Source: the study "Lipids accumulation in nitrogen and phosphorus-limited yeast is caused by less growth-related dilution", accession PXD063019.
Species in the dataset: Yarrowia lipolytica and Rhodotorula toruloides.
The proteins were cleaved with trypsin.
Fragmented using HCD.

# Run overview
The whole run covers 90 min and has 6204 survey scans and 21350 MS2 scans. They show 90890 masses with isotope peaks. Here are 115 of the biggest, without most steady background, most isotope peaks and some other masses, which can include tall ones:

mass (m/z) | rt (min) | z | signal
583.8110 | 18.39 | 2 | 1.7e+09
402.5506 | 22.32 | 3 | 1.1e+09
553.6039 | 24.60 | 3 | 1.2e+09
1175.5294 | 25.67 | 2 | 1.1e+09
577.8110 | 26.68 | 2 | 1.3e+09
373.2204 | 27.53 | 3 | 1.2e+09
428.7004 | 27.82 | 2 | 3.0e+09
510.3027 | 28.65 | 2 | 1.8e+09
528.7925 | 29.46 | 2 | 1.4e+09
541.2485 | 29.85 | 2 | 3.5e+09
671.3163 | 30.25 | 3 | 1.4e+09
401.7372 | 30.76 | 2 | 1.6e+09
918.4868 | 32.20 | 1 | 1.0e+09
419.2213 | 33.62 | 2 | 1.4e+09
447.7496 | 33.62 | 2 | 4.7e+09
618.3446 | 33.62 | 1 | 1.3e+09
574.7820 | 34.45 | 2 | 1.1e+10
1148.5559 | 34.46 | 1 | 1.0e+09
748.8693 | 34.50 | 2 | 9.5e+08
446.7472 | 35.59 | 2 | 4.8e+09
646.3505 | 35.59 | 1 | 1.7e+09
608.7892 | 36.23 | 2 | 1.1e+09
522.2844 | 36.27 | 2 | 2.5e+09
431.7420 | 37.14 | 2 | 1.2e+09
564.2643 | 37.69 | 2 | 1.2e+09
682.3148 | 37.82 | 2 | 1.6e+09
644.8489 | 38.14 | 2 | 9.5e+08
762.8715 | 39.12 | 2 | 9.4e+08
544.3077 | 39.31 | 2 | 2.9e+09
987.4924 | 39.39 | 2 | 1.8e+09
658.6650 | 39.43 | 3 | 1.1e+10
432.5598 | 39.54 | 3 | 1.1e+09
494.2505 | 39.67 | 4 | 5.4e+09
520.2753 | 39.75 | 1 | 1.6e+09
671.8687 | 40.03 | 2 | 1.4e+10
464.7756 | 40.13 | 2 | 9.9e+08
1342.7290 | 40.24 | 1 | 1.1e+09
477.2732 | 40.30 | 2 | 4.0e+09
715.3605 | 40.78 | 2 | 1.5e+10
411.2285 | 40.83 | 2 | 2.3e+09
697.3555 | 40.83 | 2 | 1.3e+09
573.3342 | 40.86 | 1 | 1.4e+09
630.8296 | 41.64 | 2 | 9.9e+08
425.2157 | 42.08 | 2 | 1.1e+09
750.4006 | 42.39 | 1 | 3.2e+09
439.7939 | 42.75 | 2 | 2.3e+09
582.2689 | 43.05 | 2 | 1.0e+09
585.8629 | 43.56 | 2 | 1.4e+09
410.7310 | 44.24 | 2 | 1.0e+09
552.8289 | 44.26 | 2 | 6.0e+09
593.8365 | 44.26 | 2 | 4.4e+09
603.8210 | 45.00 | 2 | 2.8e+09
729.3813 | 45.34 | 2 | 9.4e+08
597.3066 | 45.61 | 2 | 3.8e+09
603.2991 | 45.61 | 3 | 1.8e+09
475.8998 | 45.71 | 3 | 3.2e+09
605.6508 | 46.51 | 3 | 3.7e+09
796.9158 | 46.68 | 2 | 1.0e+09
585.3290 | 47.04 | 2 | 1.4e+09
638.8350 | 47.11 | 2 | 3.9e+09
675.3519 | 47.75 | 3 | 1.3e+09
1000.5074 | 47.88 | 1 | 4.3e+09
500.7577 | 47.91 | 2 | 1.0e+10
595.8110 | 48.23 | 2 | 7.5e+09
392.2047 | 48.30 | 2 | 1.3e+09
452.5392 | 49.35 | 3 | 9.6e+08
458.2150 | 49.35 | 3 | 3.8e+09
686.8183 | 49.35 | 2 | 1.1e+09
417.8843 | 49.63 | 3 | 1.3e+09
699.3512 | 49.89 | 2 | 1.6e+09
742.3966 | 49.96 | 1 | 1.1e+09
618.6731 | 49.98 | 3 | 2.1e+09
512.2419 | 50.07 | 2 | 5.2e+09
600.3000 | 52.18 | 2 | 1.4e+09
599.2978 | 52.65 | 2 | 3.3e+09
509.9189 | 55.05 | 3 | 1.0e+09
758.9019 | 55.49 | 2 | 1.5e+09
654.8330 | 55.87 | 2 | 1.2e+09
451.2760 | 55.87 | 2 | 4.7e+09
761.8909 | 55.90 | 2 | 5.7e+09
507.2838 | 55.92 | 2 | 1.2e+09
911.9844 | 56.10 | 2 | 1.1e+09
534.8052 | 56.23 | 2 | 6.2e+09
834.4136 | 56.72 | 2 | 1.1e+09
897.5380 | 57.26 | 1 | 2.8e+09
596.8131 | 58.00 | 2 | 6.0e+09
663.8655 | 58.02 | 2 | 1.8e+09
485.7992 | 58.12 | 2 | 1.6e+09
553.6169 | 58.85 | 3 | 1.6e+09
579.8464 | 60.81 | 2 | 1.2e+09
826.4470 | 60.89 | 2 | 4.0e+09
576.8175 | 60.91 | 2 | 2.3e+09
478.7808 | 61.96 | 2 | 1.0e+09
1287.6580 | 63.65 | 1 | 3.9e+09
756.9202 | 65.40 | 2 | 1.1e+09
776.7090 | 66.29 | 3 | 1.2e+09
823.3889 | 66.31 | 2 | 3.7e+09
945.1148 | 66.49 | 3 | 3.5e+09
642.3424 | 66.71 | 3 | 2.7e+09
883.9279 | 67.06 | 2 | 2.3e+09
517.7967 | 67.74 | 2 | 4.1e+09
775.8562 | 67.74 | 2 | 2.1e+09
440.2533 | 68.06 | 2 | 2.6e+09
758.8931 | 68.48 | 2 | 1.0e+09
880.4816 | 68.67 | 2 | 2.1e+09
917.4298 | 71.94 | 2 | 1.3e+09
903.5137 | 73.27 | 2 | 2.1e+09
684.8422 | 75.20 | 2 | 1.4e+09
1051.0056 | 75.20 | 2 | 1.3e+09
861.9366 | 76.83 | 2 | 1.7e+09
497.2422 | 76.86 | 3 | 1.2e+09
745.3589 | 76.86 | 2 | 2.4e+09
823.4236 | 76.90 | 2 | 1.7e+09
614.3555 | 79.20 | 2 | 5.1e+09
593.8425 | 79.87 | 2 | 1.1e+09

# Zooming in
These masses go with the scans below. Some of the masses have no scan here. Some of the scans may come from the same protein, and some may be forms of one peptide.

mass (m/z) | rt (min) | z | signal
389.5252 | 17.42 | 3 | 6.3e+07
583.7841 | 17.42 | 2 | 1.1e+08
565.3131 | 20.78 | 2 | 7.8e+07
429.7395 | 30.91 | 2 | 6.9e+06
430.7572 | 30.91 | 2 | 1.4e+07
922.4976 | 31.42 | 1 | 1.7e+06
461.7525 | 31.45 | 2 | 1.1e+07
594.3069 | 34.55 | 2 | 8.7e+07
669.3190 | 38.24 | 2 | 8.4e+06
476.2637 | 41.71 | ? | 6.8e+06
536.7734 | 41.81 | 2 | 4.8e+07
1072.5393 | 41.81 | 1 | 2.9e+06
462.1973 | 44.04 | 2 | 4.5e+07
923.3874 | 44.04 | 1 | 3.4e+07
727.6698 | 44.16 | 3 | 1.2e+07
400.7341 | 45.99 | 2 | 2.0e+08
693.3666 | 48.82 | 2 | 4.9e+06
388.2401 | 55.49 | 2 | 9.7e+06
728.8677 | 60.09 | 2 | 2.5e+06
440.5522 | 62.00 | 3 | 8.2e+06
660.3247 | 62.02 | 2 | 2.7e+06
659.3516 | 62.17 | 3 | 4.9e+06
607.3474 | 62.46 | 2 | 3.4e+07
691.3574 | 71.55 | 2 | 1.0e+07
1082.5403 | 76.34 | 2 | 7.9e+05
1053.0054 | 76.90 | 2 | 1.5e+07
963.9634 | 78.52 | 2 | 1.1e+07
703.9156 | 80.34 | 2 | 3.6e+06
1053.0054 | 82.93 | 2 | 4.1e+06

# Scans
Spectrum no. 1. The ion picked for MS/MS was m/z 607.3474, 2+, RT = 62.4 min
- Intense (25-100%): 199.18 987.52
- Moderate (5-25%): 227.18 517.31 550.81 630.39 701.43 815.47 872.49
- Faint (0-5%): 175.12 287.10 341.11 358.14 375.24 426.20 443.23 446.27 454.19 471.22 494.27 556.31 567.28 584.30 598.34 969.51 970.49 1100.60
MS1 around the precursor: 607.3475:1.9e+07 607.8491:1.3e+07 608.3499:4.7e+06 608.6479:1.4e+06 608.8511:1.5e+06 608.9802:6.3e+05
Peak identities: {"y1": 175.12, "y3": 375.24, "y4": 446.27, "y5": 517.31, "y6": 630.39, "y7": 701.43, "y8": 815.47, "y9": 872.49, "y10": 987.52, "y10++": 494.27, "y11": 1100.60, "y11++": 550.81, "b2": 227.18, "b6": 584.30, "y10-H2O": 969.51, "y10-NH3": 970.49, "b6-NH3": 567.28, "a2": 199.18, "a6": 556.31, "parent-H2O++": 598.34, "int. DGN": 287.10, "int. DGNA": 358.14}
Peptide matches: {"LIDGNAIAASLR": 0.99}

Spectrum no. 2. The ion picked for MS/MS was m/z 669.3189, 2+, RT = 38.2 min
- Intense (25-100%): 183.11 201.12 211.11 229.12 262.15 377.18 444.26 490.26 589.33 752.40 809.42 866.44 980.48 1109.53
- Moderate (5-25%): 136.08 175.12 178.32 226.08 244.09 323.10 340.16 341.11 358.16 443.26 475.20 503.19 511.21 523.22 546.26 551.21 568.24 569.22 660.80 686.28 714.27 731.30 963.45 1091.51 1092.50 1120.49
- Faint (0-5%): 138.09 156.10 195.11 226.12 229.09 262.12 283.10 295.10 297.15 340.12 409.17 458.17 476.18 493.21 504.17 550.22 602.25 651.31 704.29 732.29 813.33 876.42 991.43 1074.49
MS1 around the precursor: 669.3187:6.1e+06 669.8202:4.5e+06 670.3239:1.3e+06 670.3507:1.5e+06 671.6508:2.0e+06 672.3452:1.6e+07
Peak identities: {"y1": 175.12, "y2": 262.15, "y3": 377.18, "y4": 490.26, "y5": 589.33, "y6": 752.40, "y7": 809.42, "y8": 866.44, "y9": 980.48, "y10": 1109.53, "b2": 229.12, "b3": 358.16, "y9-NH3": 963.45, "y10-H2O": 1091.51, "y10-NH3": 1092.50, "y10-H2O++": 546.26, "b2-H2O": 211.11, "b5-H2O": 511.21, "b6-H2O": 568.24, "b6-NH3": 569.22, "b7-H2O": 731.30, "b7-NH3": 732.29, "a2": 201.12, "parent-NH3++": 660.80, "int. EN-H2O": 226.08, "int. NGG": 229.09, "int. EN": 244.09, "imm(Y)": 136.08}
Peptide matches: {"EVENGGYVLDSR": 0.99}

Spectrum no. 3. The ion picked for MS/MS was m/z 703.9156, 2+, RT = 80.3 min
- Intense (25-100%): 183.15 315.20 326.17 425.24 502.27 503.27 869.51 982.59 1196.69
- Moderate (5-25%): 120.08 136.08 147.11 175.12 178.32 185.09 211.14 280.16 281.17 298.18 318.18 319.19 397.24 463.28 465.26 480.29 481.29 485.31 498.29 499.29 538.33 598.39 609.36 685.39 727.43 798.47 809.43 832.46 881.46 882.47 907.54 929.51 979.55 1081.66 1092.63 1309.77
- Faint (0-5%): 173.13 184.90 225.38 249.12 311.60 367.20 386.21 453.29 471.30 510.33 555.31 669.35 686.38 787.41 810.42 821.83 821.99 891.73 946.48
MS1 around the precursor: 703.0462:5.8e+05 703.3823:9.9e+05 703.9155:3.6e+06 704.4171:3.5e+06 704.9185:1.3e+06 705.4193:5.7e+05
Peak identities: {"y1": 147.11, "y3": 315.20, "y5": 485.31, "y6": 598.39, "y7": 727.43, "y8": 798.47, "y9": 869.51, "y10": 982.59, "y11": 1081.66, "y12": 1196.69, "y13": 1309.77, "b2": 211.14, "b3": 326.17, "b4": 425.24, "b5": 538.33, "b6": 609.36, "b8": 809.43, "b10": 979.55, "b11": 1092.63, "a2": 183.15, "a3": 298.18, "a4": 397.24, "a5": 510.33}
Peptide matches: {"PIDVLAAEIGIPAK": 0.99}

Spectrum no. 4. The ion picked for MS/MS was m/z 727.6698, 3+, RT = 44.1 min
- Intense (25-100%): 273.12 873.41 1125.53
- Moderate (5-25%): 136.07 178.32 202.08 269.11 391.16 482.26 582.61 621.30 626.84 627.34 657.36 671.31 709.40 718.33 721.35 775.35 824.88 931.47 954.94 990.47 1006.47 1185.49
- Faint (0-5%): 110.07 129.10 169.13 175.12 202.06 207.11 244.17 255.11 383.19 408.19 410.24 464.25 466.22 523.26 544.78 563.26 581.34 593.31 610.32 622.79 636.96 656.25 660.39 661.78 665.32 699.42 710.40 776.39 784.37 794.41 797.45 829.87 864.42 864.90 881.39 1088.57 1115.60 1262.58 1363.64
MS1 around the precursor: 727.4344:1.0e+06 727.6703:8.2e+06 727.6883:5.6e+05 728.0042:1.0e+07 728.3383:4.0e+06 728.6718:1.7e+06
Peak identities: {"y1": 175.12, "y4": 523.26, "y9": 1125.53, "y10": 1262.58, "y11": 1363.64, "y13++": 775.35, "y14++": 824.88, "y15++": 873.41, "y16++": 954.94, "y16+++": 636.96, "y17++": 990.47, "b2": 202.08, "b3": 273.12, "b15++": 829.87, "y10-H2O++": 622.79, "y15-H2O++": 864.42, "y15-NH3++": 864.90, "b3-H2O": 255.11, "b7-H2O": 671.31, "int. PVGE": 383.19, "int. PVGETH": 621.30, "imm(H)": 110.07, "imm(Y)": 136.07}
Peptide matches: {"SNAYPVGETHPYLNDNAYR": 0.99}

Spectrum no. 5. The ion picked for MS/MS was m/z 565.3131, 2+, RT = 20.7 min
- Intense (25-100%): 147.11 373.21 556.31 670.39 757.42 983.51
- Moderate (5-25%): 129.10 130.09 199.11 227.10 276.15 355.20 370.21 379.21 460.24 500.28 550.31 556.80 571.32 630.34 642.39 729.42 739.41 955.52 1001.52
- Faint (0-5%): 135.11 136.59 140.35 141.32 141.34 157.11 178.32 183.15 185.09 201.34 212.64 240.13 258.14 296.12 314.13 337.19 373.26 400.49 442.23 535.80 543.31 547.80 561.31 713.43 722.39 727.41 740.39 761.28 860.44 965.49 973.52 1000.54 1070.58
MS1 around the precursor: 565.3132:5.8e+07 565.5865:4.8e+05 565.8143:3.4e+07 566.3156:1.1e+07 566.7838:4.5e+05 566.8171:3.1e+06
Peak identities: {"y1": 147.11, "y2": 276.15, "y3": 373.21, "y4": 460.24, "y6": 630.34, "y8": 860.44, "y9": 973.52, "b4": 500.28, "b5": 571.32, "b6": 670.39, "b7": 757.42, "b7++": 379.21, "b9": 983.51, "y1-H2O": 129.10, "y1-NH3": 130.09, "y2-H2O": 258.14, "y3-H2O": 355.20, "y4-H2O": 442.23, "y9-H2O": 955.52, "b7-H2O": 739.41, "b7-NH3": 740.39, "b7-H2O++": 370.21, "a6": 642.39, "a7": 729.42, "parent-H2O++": 556.31, "parent-NH3++": 556.80, "int. SP": 185.09, "int. PE-CO": 199.11, "int. PE": 227.10, "int. SPE-H2O": 296.12, "int. SPE": 314.13}
Peptide matches: {"RITEAVSPEK": 0.99}

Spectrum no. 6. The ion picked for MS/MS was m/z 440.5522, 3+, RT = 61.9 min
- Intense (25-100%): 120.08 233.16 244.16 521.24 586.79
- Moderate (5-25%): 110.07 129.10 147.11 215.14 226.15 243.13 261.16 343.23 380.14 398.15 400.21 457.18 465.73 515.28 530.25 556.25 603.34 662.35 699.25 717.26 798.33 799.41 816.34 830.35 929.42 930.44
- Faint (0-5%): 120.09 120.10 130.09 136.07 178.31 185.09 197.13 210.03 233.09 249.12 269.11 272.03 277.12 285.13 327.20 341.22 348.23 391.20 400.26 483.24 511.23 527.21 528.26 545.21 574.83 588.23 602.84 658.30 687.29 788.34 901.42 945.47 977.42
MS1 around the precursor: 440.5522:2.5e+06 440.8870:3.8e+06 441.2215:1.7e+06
Peak identities: {"y1": 147.11, "y2": 244.16, "y3": 343.23, "y5": 515.28, "y6": 662.35, "y7": 799.41, "y7++": 400.21, "y8": 930.44, "y8++": 465.73, "y9++": 530.25, "y10++": 586.79, "b2": 261.16, "b4": 521.24, "b5": 658.30, "b8": 977.42, "y1-H2O": 129.10, "y1-NH3": 130.09, "y2-H2O": 226.15, "y7-H2O++": 391.20, "a2": 233.16, "int. VP": 197.13, "int. LE-CO": 215.14, "int. LE": 243.13, "int. MH": 269.11, "int. HF": 285.13, "int. EMH-H2O": 380.14, "int. EMH": 398.15, "int. HFGD": 457.18, "int. LEMH": 511.23, "int. EMHF": 545.21, "imm(H)": 110.07, "imm(F)": 120.08}
Peptide matches: {"FLEMHFGDVPK": 0.99}

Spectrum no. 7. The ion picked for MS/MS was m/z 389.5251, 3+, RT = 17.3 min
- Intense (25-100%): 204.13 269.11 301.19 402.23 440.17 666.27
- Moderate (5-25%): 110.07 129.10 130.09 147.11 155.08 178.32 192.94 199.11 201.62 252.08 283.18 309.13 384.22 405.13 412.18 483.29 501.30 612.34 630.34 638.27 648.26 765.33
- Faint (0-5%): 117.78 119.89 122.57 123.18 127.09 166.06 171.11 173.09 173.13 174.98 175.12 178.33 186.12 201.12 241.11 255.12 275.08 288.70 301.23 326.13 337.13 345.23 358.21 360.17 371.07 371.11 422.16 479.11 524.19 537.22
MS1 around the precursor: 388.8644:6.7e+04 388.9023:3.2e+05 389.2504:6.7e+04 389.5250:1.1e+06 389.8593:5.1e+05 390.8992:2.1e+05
Peak identities: {"y1": 147.11, "y2": 204.13, "y3": 301.19, "y4": 402.23, "y4++": 201.62, "y5": 501.30, "y6": 630.34, "b2": 269.11, "b3": 326.13, "b5": 440.17, "b6": 537.22, "b7": 666.27, "b8": 765.33, "y1-H2O": 129.10, "y1-NH3": 130.09, "y2-H2O": 186.12, "y3-H2O": 283.18, "y4-H2O": 384.22, "y5-H2O": 483.29, "y6-H2O": 612.34, "b5-H2O": 422.16, "b7-H2O": 648.26, "a2": 241.11, "a5": 412.18, "a7": 638.27, "int. GP-CO": 127.09, "int. GP": 155.08, "int. TP-CO": 171.11, "int. VT-CO": 173.13, "int. TP": 199.11, "int. VT": 201.12, "int. HGGG": 309.13, "imm(H)": 110.07}
Peptide matches: {"MHGGGPEVTPGK": 0.99}

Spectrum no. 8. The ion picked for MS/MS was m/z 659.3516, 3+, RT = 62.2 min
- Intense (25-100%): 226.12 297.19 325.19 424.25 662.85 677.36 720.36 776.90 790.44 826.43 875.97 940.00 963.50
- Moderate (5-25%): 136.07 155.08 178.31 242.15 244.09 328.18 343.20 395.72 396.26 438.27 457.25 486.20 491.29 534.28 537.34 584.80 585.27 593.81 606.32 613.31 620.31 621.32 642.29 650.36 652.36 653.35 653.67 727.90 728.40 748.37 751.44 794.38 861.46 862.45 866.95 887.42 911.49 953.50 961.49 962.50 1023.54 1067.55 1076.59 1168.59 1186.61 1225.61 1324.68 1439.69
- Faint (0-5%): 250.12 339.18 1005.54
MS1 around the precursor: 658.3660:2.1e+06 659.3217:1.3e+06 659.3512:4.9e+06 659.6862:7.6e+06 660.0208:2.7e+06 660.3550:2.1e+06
Peak identities: {"y4": 491.29, "y5": 606.32, "y6": 677.36, "y6++": 339.18, "y7": 790.44, "y7++": 395.72, "y8": 953.50, "y9": 1067.55, "y9++": 534.28, "y10": 1168.59, "y10++": 584.80, "y11": 1225.61, "y11++": 613.31, "y12": 1324.68, "y12++": 662.85, "y13++": 720.36, "y14++": 776.90, "y15++": 826.43, "y16++": 875.97, "y17++": 911.49, "y18++": 940.00, "b2": 155.08, "b3": 226.12, "b4": 325.19, "b5": 424.25, "b6": 537.34, "b7": 652.36, "b8": 751.44, "b11": 1023.54, "b12": 1186.61, "b11-H2O": 1005.54, "a4": 297.19, "a5": 396.26, "parent-H2O+++": 653.35, "parent-NH3+++": 653.67, "int. VID": 328.18, "imm(Y)": 136.07}
Peptide matches: {"PGAVVIDVGTNYIADSTRK": 0.99}

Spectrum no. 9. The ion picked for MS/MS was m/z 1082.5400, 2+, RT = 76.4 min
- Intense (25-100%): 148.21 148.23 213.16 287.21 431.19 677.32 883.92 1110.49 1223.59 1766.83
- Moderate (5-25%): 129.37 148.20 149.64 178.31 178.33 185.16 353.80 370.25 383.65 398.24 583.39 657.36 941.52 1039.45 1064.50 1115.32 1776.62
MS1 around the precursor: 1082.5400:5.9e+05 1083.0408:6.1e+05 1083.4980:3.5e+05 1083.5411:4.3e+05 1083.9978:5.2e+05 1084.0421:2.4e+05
Peak identities: {"y7": 677.32, "y10": 1039.45, "y11": 1110.49, "y12": 1223.59, "y17": 1766.83, "y17++": 883.92, "b2": 213.16, "b4": 398.24, "b9": 941.52, "a2": 185.16, "a4": 370.25, "int. PGFE": 431.19, "int. PGFEIL": 657.36}
Peptide matches: {"IVGQPGFEILATM[+15.9949]NPGGDFGK": 0.90}

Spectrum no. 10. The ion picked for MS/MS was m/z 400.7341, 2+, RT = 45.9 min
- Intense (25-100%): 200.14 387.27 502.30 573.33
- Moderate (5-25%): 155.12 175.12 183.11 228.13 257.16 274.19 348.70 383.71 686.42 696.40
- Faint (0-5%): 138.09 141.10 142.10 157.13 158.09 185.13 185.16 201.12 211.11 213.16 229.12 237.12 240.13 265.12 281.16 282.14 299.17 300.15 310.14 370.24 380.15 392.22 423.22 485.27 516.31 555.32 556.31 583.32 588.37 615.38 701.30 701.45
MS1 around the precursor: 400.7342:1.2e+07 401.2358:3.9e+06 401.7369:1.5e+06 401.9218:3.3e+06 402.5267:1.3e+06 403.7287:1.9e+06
Peak identities: {"y1": 175.12, "y2": 274.19, "y3": 387.27, "y4": 502.30, "y5": 573.33, "y6": 686.42, "b2": 228.13, "b3": 299.17, "y1-NH3": 158.09, "y2-NH3": 257.16, "y3-NH3": 370.24, "y4-NH3": 485.27, "y5-H2O": 555.32, "y5-NH3": 556.31, "b2-NH3": 211.11, "b3-H2O": 281.16, "b3-NH3": 282.14, "a2": 200.14, "parent-NH3++": 392.22, "int. LA-CO": 157.13, "int. LA": 185.13, "int. IV-CO": 185.16, "int. DI-CO": 201.12, "int. IV": 213.16, "int. DI": 229.12, "int. LAD": 300.15}
Peptide matches: {"NLADIVR": 0.80, "NLADLVR": 0.15}
Mass alone cannot separate the I and L versions.

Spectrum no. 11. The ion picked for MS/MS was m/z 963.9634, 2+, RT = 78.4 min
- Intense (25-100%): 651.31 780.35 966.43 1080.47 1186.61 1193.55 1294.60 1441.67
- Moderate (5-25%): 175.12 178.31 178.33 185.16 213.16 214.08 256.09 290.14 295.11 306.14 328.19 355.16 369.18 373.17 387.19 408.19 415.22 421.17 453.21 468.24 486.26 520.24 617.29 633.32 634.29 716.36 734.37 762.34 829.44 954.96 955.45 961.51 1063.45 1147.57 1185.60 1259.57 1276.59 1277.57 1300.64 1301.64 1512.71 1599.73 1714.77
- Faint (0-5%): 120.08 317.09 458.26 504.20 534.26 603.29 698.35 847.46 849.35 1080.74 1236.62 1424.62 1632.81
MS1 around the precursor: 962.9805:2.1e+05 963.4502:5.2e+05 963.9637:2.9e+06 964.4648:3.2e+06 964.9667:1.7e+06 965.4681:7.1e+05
Peak identities: {"y1": 175.12, "y2": 290.14, "y3": 453.21, "y5": 651.31, "y6": 780.35, "y7": 966.43, "y8": 1080.47, "y9": 1193.55, "y10": 1294.60, "y11": 1441.67, "y12": 1512.71, "y13": 1599.73, "y14": 1714.77, "b2": 213.16, "b3": 328.19, "b4": 415.22, "b5": 486.26, "b6": 633.32, "b7": 734.37, "b9": 961.51, "b10": 1147.57, "y5-NH3": 634.29, "y6-H2O": 762.34, "y8-NH3": 1063.45, "y10-H2O": 1276.59, "y10-NH3": 1277.57, "b5-H2O": 468.24, "b7-H2O": 716.36, "b8-H2O": 829.44, "a2": 185.16, "a5": 458.26, "parent-H2O++": 954.96, "parent-NH3++": 955.45, "int. SAF": 306.14, "int. VDSA": 373.17, "int. DSAF": 421.17, "imm(F)": 120.08}
Peptide matches: {"IVDSAFTLNWEPTYDR": 0.99}

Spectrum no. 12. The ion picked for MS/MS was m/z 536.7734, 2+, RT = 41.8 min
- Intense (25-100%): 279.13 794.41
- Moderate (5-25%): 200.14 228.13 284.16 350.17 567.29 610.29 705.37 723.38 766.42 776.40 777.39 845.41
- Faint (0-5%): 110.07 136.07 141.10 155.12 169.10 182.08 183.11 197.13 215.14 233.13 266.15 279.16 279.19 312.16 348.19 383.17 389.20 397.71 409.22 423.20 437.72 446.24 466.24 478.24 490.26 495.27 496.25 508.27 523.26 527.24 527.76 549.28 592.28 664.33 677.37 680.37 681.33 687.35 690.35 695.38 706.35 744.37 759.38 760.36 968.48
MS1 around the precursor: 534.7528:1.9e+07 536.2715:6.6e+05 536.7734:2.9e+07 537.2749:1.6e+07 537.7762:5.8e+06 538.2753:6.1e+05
Peak identities: {"y1": 182.08, "y2": 279.13, "y3": 350.17, "y6": 687.35, "y7": 744.37, "y8": 845.41, "b2": 228.13, "b5": 523.26, "b6": 610.29, "b7": 723.38, "b8": 794.41, "b8++": 397.71, "b9++": 446.24, "b3-NH3": 312.16, "b6-H2O": 592.28, "b7-H2O": 705.37, "b7-NH3": 706.35, "b8-H2O": 776.40, "b8-NH3": 777.39, "b9-NH3++": 437.72, "a2": 200.14, "a5": 495.27, "a7": 695.38, "a8": 766.42, "int. AP-CO": 141.10, "int. AP": 169.10, "int. LT-H2O": 197.13, "int. LT": 215.14, "int. TGHS": 383.17, "int. LTGH": 409.22, "imm(H)": 110.07, "imm(Y)": 136.07}
Peptide matches: {"NLTGHSIAPY": 0.99}

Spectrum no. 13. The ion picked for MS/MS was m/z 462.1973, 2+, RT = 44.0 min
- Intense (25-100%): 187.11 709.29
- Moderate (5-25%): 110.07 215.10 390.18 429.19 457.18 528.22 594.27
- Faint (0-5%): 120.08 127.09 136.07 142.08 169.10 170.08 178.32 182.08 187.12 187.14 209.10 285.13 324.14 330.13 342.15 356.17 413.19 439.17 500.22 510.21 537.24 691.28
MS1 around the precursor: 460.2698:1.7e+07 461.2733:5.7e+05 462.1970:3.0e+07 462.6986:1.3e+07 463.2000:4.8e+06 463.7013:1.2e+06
Peak identities: {"y1": 182.08, "y3": 390.18, "y4": 537.24, "y5": 594.27, "y6": 709.29, "b2": 215.10, "b3": 330.13, "y6-H2O": 691.28, "a2": 187.11, "int. HA": 209.10, "int. FH": 285.13, "int. GFH": 342.15, "int. GFHA": 413.19, "int. DGFH": 457.18, "imm(H)": 110.07, "imm(F)": 120.08, "imm(Y)": 136.07}
Peptide matches: {"DVDGFHAY": 0.99}

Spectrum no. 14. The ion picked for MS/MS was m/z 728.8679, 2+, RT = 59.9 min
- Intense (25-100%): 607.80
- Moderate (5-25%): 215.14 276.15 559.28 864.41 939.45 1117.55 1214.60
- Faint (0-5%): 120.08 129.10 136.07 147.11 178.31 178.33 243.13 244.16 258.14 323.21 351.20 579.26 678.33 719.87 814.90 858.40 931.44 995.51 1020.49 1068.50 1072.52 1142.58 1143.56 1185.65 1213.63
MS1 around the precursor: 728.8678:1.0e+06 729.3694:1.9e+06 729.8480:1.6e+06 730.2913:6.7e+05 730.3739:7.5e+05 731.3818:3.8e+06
Peak identities: {"y1": 147.11, "y2": 276.15, "y5": 579.26, "y6": 678.33, "y7": 864.41, "y9": 1020.49, "y10": 1117.55, "y10++": 559.28, "y11": 1214.60, "y11++": 607.80, "b2": 243.13, "y1-H2O": 129.10, "y2-H2O": 258.14, "a2": 215.14, "parent-H2O++": 719.87, "int. PPGV": 351.20}
Peptide matches: {"ELPPGVWVTSDEK": 0.99}

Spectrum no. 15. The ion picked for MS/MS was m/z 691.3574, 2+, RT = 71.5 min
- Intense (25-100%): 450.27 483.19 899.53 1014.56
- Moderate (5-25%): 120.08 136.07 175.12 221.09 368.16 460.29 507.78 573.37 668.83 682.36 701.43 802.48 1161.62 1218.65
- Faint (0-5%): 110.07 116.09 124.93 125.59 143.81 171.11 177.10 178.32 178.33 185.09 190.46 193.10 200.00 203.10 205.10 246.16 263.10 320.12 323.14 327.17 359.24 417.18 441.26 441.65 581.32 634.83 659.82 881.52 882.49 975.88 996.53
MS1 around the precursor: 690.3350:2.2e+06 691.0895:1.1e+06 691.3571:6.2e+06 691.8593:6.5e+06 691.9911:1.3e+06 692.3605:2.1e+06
Peak identities: {"y1": 175.12, "y2": 246.16, "y3": 359.24, "y4": 460.29, "y5": 573.37, "y6": 701.43, "y7": 802.48, "y8": 899.53, "y8++": 450.27, "y9": 1014.56, "y9++": 507.78, "y10": 1161.62, "y10++": 581.32, "y11": 1218.65, "b2": 221.09, "b3": 368.16, "b4": 483.19, "y8-H2O": 881.52, "y8-H2O++": 441.26, "a2": 193.10, "parent-H2O++": 682.36, "int. GF-CO": 177.10, "int. GF": 205.10, "int. FD": 263.10, "int. GFD": 320.12, "int. PTQ": 327.17, "imm(F)": 120.08, "imm(Y)": 136.07}
Peptide matches: {"YGFDPTQLTLAR": 0.99}

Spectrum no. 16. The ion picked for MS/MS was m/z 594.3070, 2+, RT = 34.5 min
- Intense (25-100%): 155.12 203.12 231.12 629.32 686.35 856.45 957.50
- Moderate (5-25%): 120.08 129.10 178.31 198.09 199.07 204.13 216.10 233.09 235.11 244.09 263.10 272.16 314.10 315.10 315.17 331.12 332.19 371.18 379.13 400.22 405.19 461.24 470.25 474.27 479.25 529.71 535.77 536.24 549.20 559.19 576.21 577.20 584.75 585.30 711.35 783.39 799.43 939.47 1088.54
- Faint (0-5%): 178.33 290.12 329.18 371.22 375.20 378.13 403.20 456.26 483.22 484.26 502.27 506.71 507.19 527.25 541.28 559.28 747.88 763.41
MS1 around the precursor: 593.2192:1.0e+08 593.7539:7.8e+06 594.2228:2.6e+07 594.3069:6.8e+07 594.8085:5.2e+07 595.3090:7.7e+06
Peak identities: {"y2": 204.13, "y3": 332.19, "y4": 461.24, "y6": 629.32, "y6++": 315.17, "y7": 686.35, "y8": 799.43, "y8++": 400.22, "y9": 856.45, "y10": 957.50, "y10++": 479.25, "y11": 1088.54, "b2": 231.12, "b5": 502.27, "b6": 559.28, "y1-H2O": 129.10, "y10-H2O": 939.47, "y10-H2O++": 470.25, "y11-H2O++": 535.77, "b4-H2O": 371.18, "b5-H2O": 484.26, "b6-H2O": 541.28, "a2": 203.12, "a5": 474.27, "parent-H2O++": 585.30, "int. MT": 233.09, "int. TGL": 272.16, "int. MTG": 290.12, "int. TGLG": 329.18, "int. PAEQG": 483.22}
Peptide matches: {"VMTGLGPAEQGK": 0.99}

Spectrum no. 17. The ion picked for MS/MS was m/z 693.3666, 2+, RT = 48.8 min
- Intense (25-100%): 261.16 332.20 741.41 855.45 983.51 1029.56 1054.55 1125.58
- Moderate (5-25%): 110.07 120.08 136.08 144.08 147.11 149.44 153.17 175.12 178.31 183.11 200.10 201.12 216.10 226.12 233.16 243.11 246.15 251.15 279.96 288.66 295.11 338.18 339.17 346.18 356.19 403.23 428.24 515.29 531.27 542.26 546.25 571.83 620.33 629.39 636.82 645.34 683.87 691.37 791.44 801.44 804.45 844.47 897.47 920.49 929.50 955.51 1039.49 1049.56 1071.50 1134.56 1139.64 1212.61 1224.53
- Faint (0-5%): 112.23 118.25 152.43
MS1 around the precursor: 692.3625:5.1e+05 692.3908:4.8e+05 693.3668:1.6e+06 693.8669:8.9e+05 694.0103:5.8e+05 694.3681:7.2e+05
Peak identities: {"y1": 175.12, "y4": 346.18, "y6": 531.27, "y8": 741.41, "y9": 855.45, "y10": 983.51, "y11": 1054.55, "y12": 1125.58, "y13++": 636.82, "b2": 261.16, "b3": 332.20, "b4": 403.23, "b6": 645.34, "a2": 233.16, "int. AQ": 200.10, "imm(F)": 120.08}
Peptide matches: {"IFAAQNPLGQGGGR": 0.99}
Another precursor seems to contribute: QNLPQLAGSSIEK [z=2] - y1 147.11, b2 243.11, b3 356.19, y6 620.33, y7 691.37, y8 804.45, y10 1029.56

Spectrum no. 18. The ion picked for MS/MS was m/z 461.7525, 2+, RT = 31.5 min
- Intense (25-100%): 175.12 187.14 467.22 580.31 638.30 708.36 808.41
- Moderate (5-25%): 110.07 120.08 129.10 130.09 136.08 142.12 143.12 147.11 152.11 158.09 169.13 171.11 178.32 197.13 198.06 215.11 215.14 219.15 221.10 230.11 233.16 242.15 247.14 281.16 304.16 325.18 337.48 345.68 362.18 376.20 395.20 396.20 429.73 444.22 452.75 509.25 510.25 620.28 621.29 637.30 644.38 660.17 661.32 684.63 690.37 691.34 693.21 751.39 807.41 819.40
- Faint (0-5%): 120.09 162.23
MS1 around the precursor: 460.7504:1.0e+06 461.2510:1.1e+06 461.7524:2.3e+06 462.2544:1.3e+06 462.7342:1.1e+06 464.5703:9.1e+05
Peak identities: {"y1": 175.12, "y2": 304.16, "y3": 467.22, "y4": 580.31, "y5": 708.36, "b2": 215.14, "y1-NH3": 158.09, "y5-H2O": 690.37, "y5-NH3": 691.34, "y5-H2O++": 345.68, "y6-H2O++": 396.20, "b2-H2O": 197.13, "b3-H2O": 325.18, "a2": 187.14, "parent-H2O++": 452.75, "imm(Y)": 136.08}
Peptide matches: {"LTQLYER": 0.85}

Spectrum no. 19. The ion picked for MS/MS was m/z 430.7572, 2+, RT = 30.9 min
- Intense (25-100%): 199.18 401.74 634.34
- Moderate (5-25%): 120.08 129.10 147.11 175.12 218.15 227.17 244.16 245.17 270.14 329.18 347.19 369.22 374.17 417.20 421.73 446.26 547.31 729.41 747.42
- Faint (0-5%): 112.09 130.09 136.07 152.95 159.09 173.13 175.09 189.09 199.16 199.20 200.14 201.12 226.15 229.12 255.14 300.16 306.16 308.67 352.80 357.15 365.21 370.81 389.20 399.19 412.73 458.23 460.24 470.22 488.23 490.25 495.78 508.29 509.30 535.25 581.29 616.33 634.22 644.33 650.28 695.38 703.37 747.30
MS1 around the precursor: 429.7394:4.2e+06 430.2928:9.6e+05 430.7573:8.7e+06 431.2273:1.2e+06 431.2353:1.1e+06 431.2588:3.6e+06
Peak identities: {"y1": 147.11, "y2": 218.15, "y3": 347.19, "y4": 446.26, "y5": 547.31, "y6": 634.34, "y7": 747.42, "b2": 227.17, "y1-H2O": 129.10, "y1-NH3": 130.09, "y2-H2O": 200.14, "y2-NH3": 201.12, "y3-H2O": 329.18, "y6-H2O": 616.33, "y6-H2O++": 308.67, "y7-H2O": 729.41, "y7-H2O++": 365.21, "a2": 199.18, "int. ST": 189.09, "int. VE": 229.12, "int. VEA": 300.16, "int. STVE": 417.20}
Peptide matches: {"LLSTVEAK": 0.99}

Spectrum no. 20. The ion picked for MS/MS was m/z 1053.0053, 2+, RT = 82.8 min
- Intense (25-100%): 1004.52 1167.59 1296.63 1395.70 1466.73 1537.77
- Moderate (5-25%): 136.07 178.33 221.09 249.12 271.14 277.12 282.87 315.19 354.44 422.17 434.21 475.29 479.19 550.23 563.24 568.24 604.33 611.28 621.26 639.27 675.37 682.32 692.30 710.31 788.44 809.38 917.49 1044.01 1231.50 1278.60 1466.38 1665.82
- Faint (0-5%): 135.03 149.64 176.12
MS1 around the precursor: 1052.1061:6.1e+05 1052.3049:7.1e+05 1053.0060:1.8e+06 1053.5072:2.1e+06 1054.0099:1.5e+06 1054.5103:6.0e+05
Peak identities: {"y4": 475.29, "y5": 604.33, "y6": 675.37, "y7": 788.44, "y8": 917.49, "y9": 1004.52, "y10": 1167.59, "y11": 1296.63, "y12": 1395.70, "y13": 1466.73, "y14": 1537.77, "y16": 1665.82, "b2": 277.12, "b5": 568.24, "b6": 639.27, "b7": 710.31, "b8": 809.38, "b3-H2O": 422.17, "b4-H2O": 479.19, "b5-H2O": 550.23, "b6-H2O": 621.26, "b7-H2O": 692.30, "a2": 249.12, "a6": 611.28, "a7": 682.32, "parent-H2O++": 1044.01, "int. YG": 221.09, "int. GAAA": 271.14, "imm(Y)": 136.07}
Peptide matches: {"EFYGAAAVEYSELAESQIK": 0.99}

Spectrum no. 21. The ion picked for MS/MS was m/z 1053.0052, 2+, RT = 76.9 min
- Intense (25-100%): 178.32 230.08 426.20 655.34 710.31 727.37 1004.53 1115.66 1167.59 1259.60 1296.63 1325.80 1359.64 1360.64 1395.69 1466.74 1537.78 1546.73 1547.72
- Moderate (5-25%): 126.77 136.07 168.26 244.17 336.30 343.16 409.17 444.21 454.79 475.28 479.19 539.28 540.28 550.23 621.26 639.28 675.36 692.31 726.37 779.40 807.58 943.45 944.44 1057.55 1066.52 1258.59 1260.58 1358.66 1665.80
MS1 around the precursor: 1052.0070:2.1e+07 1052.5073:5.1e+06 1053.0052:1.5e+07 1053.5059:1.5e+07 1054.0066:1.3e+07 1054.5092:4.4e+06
The same precursor as scan 20, but 6 min earlier. Shared peaks include that scan's y4, y6, y9, y10, y11, y12, y13 and y14.
Peak identities: {"y4": 475.28, "y6": 675.36, "y9": 1004.53, "y10": 1167.59, "y11": 1296.63, "y12": 1395.69, "y13": 1466.74, "y14": 1537.78, "b6": 639.28, "b7": 710.31, "b4-H2O": 479.19, "b5-H2O": 550.23, "b6-H2O": 621.26, "b7-H2O": 692.31, "imm(Y)": 136.07}
Peptide matches: {"EFYGAAAVEYSELAESQIK": 0.90}

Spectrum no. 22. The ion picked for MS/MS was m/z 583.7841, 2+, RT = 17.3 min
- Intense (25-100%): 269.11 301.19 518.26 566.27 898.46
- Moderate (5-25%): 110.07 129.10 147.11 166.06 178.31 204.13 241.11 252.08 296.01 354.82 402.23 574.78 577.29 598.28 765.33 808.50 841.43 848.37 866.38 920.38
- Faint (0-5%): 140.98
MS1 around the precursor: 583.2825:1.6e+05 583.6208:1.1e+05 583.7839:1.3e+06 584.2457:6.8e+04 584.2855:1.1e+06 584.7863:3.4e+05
Same neutral mass as scan 7, at another charge and at about the same time. The peaks in common include scan 7's b2, b8, y1, y2, y3 and y4.
Peak identities: {"y1": 147.11, "y2": 204.13, "y3": 301.19, "y4": 402.23, "y9": 841.43, "y10": 898.46, "y11++": 518.26, "b2": 269.11, "b8": 765.33, "b9": 866.38, "y1-H2O": 129.10, "b9-H2O": 848.37, "a2": 241.11, "parent-H2O++": 574.78, "imm(H)": 110.07}
Peptide matches: {"MHGGGPEVTPGK": 0.99}

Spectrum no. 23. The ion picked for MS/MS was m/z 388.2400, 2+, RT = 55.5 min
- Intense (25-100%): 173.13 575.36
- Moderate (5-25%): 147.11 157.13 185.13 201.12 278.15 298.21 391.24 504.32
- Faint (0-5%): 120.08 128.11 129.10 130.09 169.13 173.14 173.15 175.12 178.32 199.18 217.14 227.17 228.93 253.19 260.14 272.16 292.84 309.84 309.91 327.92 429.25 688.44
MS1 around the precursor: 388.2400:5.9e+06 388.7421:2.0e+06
Peak identities: {"y1": 147.11, "y2": 278.15, "y3": 391.24, "y4": 504.32, "y5": 575.36, "y6": 688.44, "b2": 201.12, "b3": 272.16, "y1-H2O": 129.10, "y1-NH3": 130.09, "y2-H2O": 260.14, "a2": 173.13, "int. LA-CO": 157.13, "int. LA": 185.13, "int. IL-CO": 199.18, "int. IL": 227.17, "int. LAI": 298.21, "int. AILM": 429.25}
Peptide matches: {"SLAILMK": 0.99}

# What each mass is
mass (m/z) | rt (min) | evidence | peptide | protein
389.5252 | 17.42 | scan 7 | MHGGGPEVTPGK | BY PROTMAP: gi|342320486|gb|EGU12426.1| C-1-tetrahydrofolate synthase [Rhodotorula glutinis ATCC 204091] (A0A0K3CE32)
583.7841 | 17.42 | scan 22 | MHGGGPEVTPGK | BY PROTMAP: gi|342320486|gb|EGU12426.1| C-1-tetrahydrofolate synthase [Rhodotorula glutinis ATCC 204091] (A0A0K3CE32)
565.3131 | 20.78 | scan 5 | RITEAVSPEK | BY PROTMAP: gi|342320486|gb|EGU12426.1| C-1-tetrahydrofolate synthase [Rhodotorula glutinis ATCC 204091] (A0A0K3CE32)
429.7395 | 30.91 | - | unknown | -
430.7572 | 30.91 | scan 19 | LLSTVEAK | Midasin (A0A0K3CGH4)
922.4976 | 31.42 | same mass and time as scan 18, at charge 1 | LTQLYER | Midasin (A0A0K3CGH4)
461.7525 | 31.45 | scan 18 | LTQLYER | Midasin (A0A0K3CGH4)
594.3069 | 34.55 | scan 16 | VMTGLGPAEQGK | BY PROTMAP: gi|342320486|gb|EGU12426.1| C-1-tetrahydrofolate synthase [Rhodotorula glutinis ATCC 204091] (A0A0K3CE32)
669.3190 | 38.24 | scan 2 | EVENGGYVLDSR | HIT-like domain-containing protein (A0A2T0A033)
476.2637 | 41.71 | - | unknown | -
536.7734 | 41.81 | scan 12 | NLTGHSIAPY | Methionine aminopeptidase 2 (A0A061AMY3)
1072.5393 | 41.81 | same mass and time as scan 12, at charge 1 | NLTGHSIAPY | Methionine aminopeptidase 2 (A0A061AMY3)
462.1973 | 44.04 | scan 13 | DVDGFHAY | BY PROTMAP: gi|342320486|gb|EGU12426.1| C-1-tetrahydrofolate synthase [Rhodotorula glutinis ATCC 204091] (A0A0K3CE32)
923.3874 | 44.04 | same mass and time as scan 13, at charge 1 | DVDGFHAY | BY PROTMAP: gi|342320486|gb|EGU12426.1| C-1-tetrahydrofolate synthase [Rhodotorula glutinis ATCC 204091] (A0A0K3CE32)
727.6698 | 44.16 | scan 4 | SNAYPVGETHPYLNDNAYR | Methionine aminopeptidase 2 (A0A061AMY3)
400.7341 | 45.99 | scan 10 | NLADIVR (I or L uncertain) | BY PROTMAP: gi|342320486|gb|EGU12426.1| C-1-tetrahydrofolate synthase [Rhodotorula glutinis ATCC 204091] (A0A0K3CE32)
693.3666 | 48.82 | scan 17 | IFAAQNPLGQGGGR | Midasin (A0A0K3CGH4)
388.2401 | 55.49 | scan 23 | SLAILMK | BY PROTMAP: gi|342320486|gb|EGU12426.1| C-1-tetrahydrofolate synthase [Rhodotorula glutinis ATCC 204091] (A0A0K3CE32)
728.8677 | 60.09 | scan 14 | ELPPGVWVTSDEK | HIT-like domain-containing protein (A0A2T0A033)
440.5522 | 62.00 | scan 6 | FLEMHFGDVPK | Midasin (A0A0K3CGH4)
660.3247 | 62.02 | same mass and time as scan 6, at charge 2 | FLEMHFGDVPK | Midasin (A0A0K3CGH4)
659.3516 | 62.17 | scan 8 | PGAVVIDVGTNYIADSTRK | BY PROTMAP: gi|342320486|gb|EGU12426.1| C-1-tetrahydrofolate synthase [Rhodotorula glutinis ATCC 204091] (A0A0K3CE32)
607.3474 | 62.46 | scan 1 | LIDGNAIAASLR | BY PROTMAP: gi|342320486|gb|EGU12426.1| C-1-tetrahydrofolate synthase [Rhodotorula glutinis ATCC 204091] (A0A0K3CE32)
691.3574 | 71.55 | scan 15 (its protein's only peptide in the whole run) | YGFDPTQLTLAR | BY PROTMAP: gi|472584081|gb|EMS21687.1| zinc finger, C2H2-type, Ino80 complex subunit Iec1 [Rhodosporidium toruloides NP11] gi|647394596|emb|CDR35827.1| RHTO0S01e07954g1_1 [Rhodosporidium toruloides] (A0A0K3CLK0) (rests on one peptide)
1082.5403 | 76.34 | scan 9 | IVGQPGFEILATM[+15.9949]NPGGDFGK | Midasin (A0A0K3CGH4)
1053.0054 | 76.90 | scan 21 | EFYGAAAVEYSELAESQIK | BY PROTMAP: gi|342320486|gb|EGU12426.1| C-1-tetrahydrofolate synthase [Rhodotorula glutinis ATCC 204091] (A0A0K3CE32)
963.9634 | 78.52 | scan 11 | IVDSAFTLNWEPTYDR | Methionine aminopeptidase 2 (A0A061AMY3)
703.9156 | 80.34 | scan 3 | PIDVLAAEIGIPAK | BY PROTMAP: gi|342320486|gb|EGU12426.1| C-1-tetrahydrofolate synthase [Rhodotorula glutinis ATCC 204091] (A0A0K3CE32)
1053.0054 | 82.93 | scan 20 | EFYGAAAVEYSELAESQIK | BY PROTMAP: gi|342320486|gb|EGU12426.1| C-1-tetrahydrofolate synthase [Rhodotorula glutinis ATCC 204091] (A0A0K3CE32)

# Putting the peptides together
- Scans 1, 3, 5, 7, 8, 10, 13, 16, 20, 21, 22 and 23: 10 peptides of BY PROTMAP: gi|342320486|gb|EGU12426.1| C-1-tetrahydrofolate synthase [Rhodotorula glutinis ATCC 204091] (FGENESH: predicted gene_7.245, A0A0K3CE32). These scans cover residues 72-83, 183-200, 271-277, 299-317, 398-411, 612-623, 678-684, 782-793 and 908-926 of its 1029 residues.
- Scans 2 and 14: 2 peptides of HIT-like domain-containing protein (AAT19DRAFT_10224, A0A2T0A033). These scans cover residues 84-96 and 228-239 of its 295 residues.
- Scans 4, 11 and 12: 3 peptides of Methionine aminopeptidase 2 (RHTO0S_03e09868g, A0A061AMY3). These scans cover residues 93-111, 229-244 and 296-305 of its 457 residues.
- Scans 6, 9, 17, 18 and 19: 5 peptides of Midasin (FGENESH: predicted gene_6.433, A0A0K3CGH4). These scans cover residues 1485-1495, 1811-1831, 2146-2159, 3449-3455 and 3717-3724 of its 5355 residues.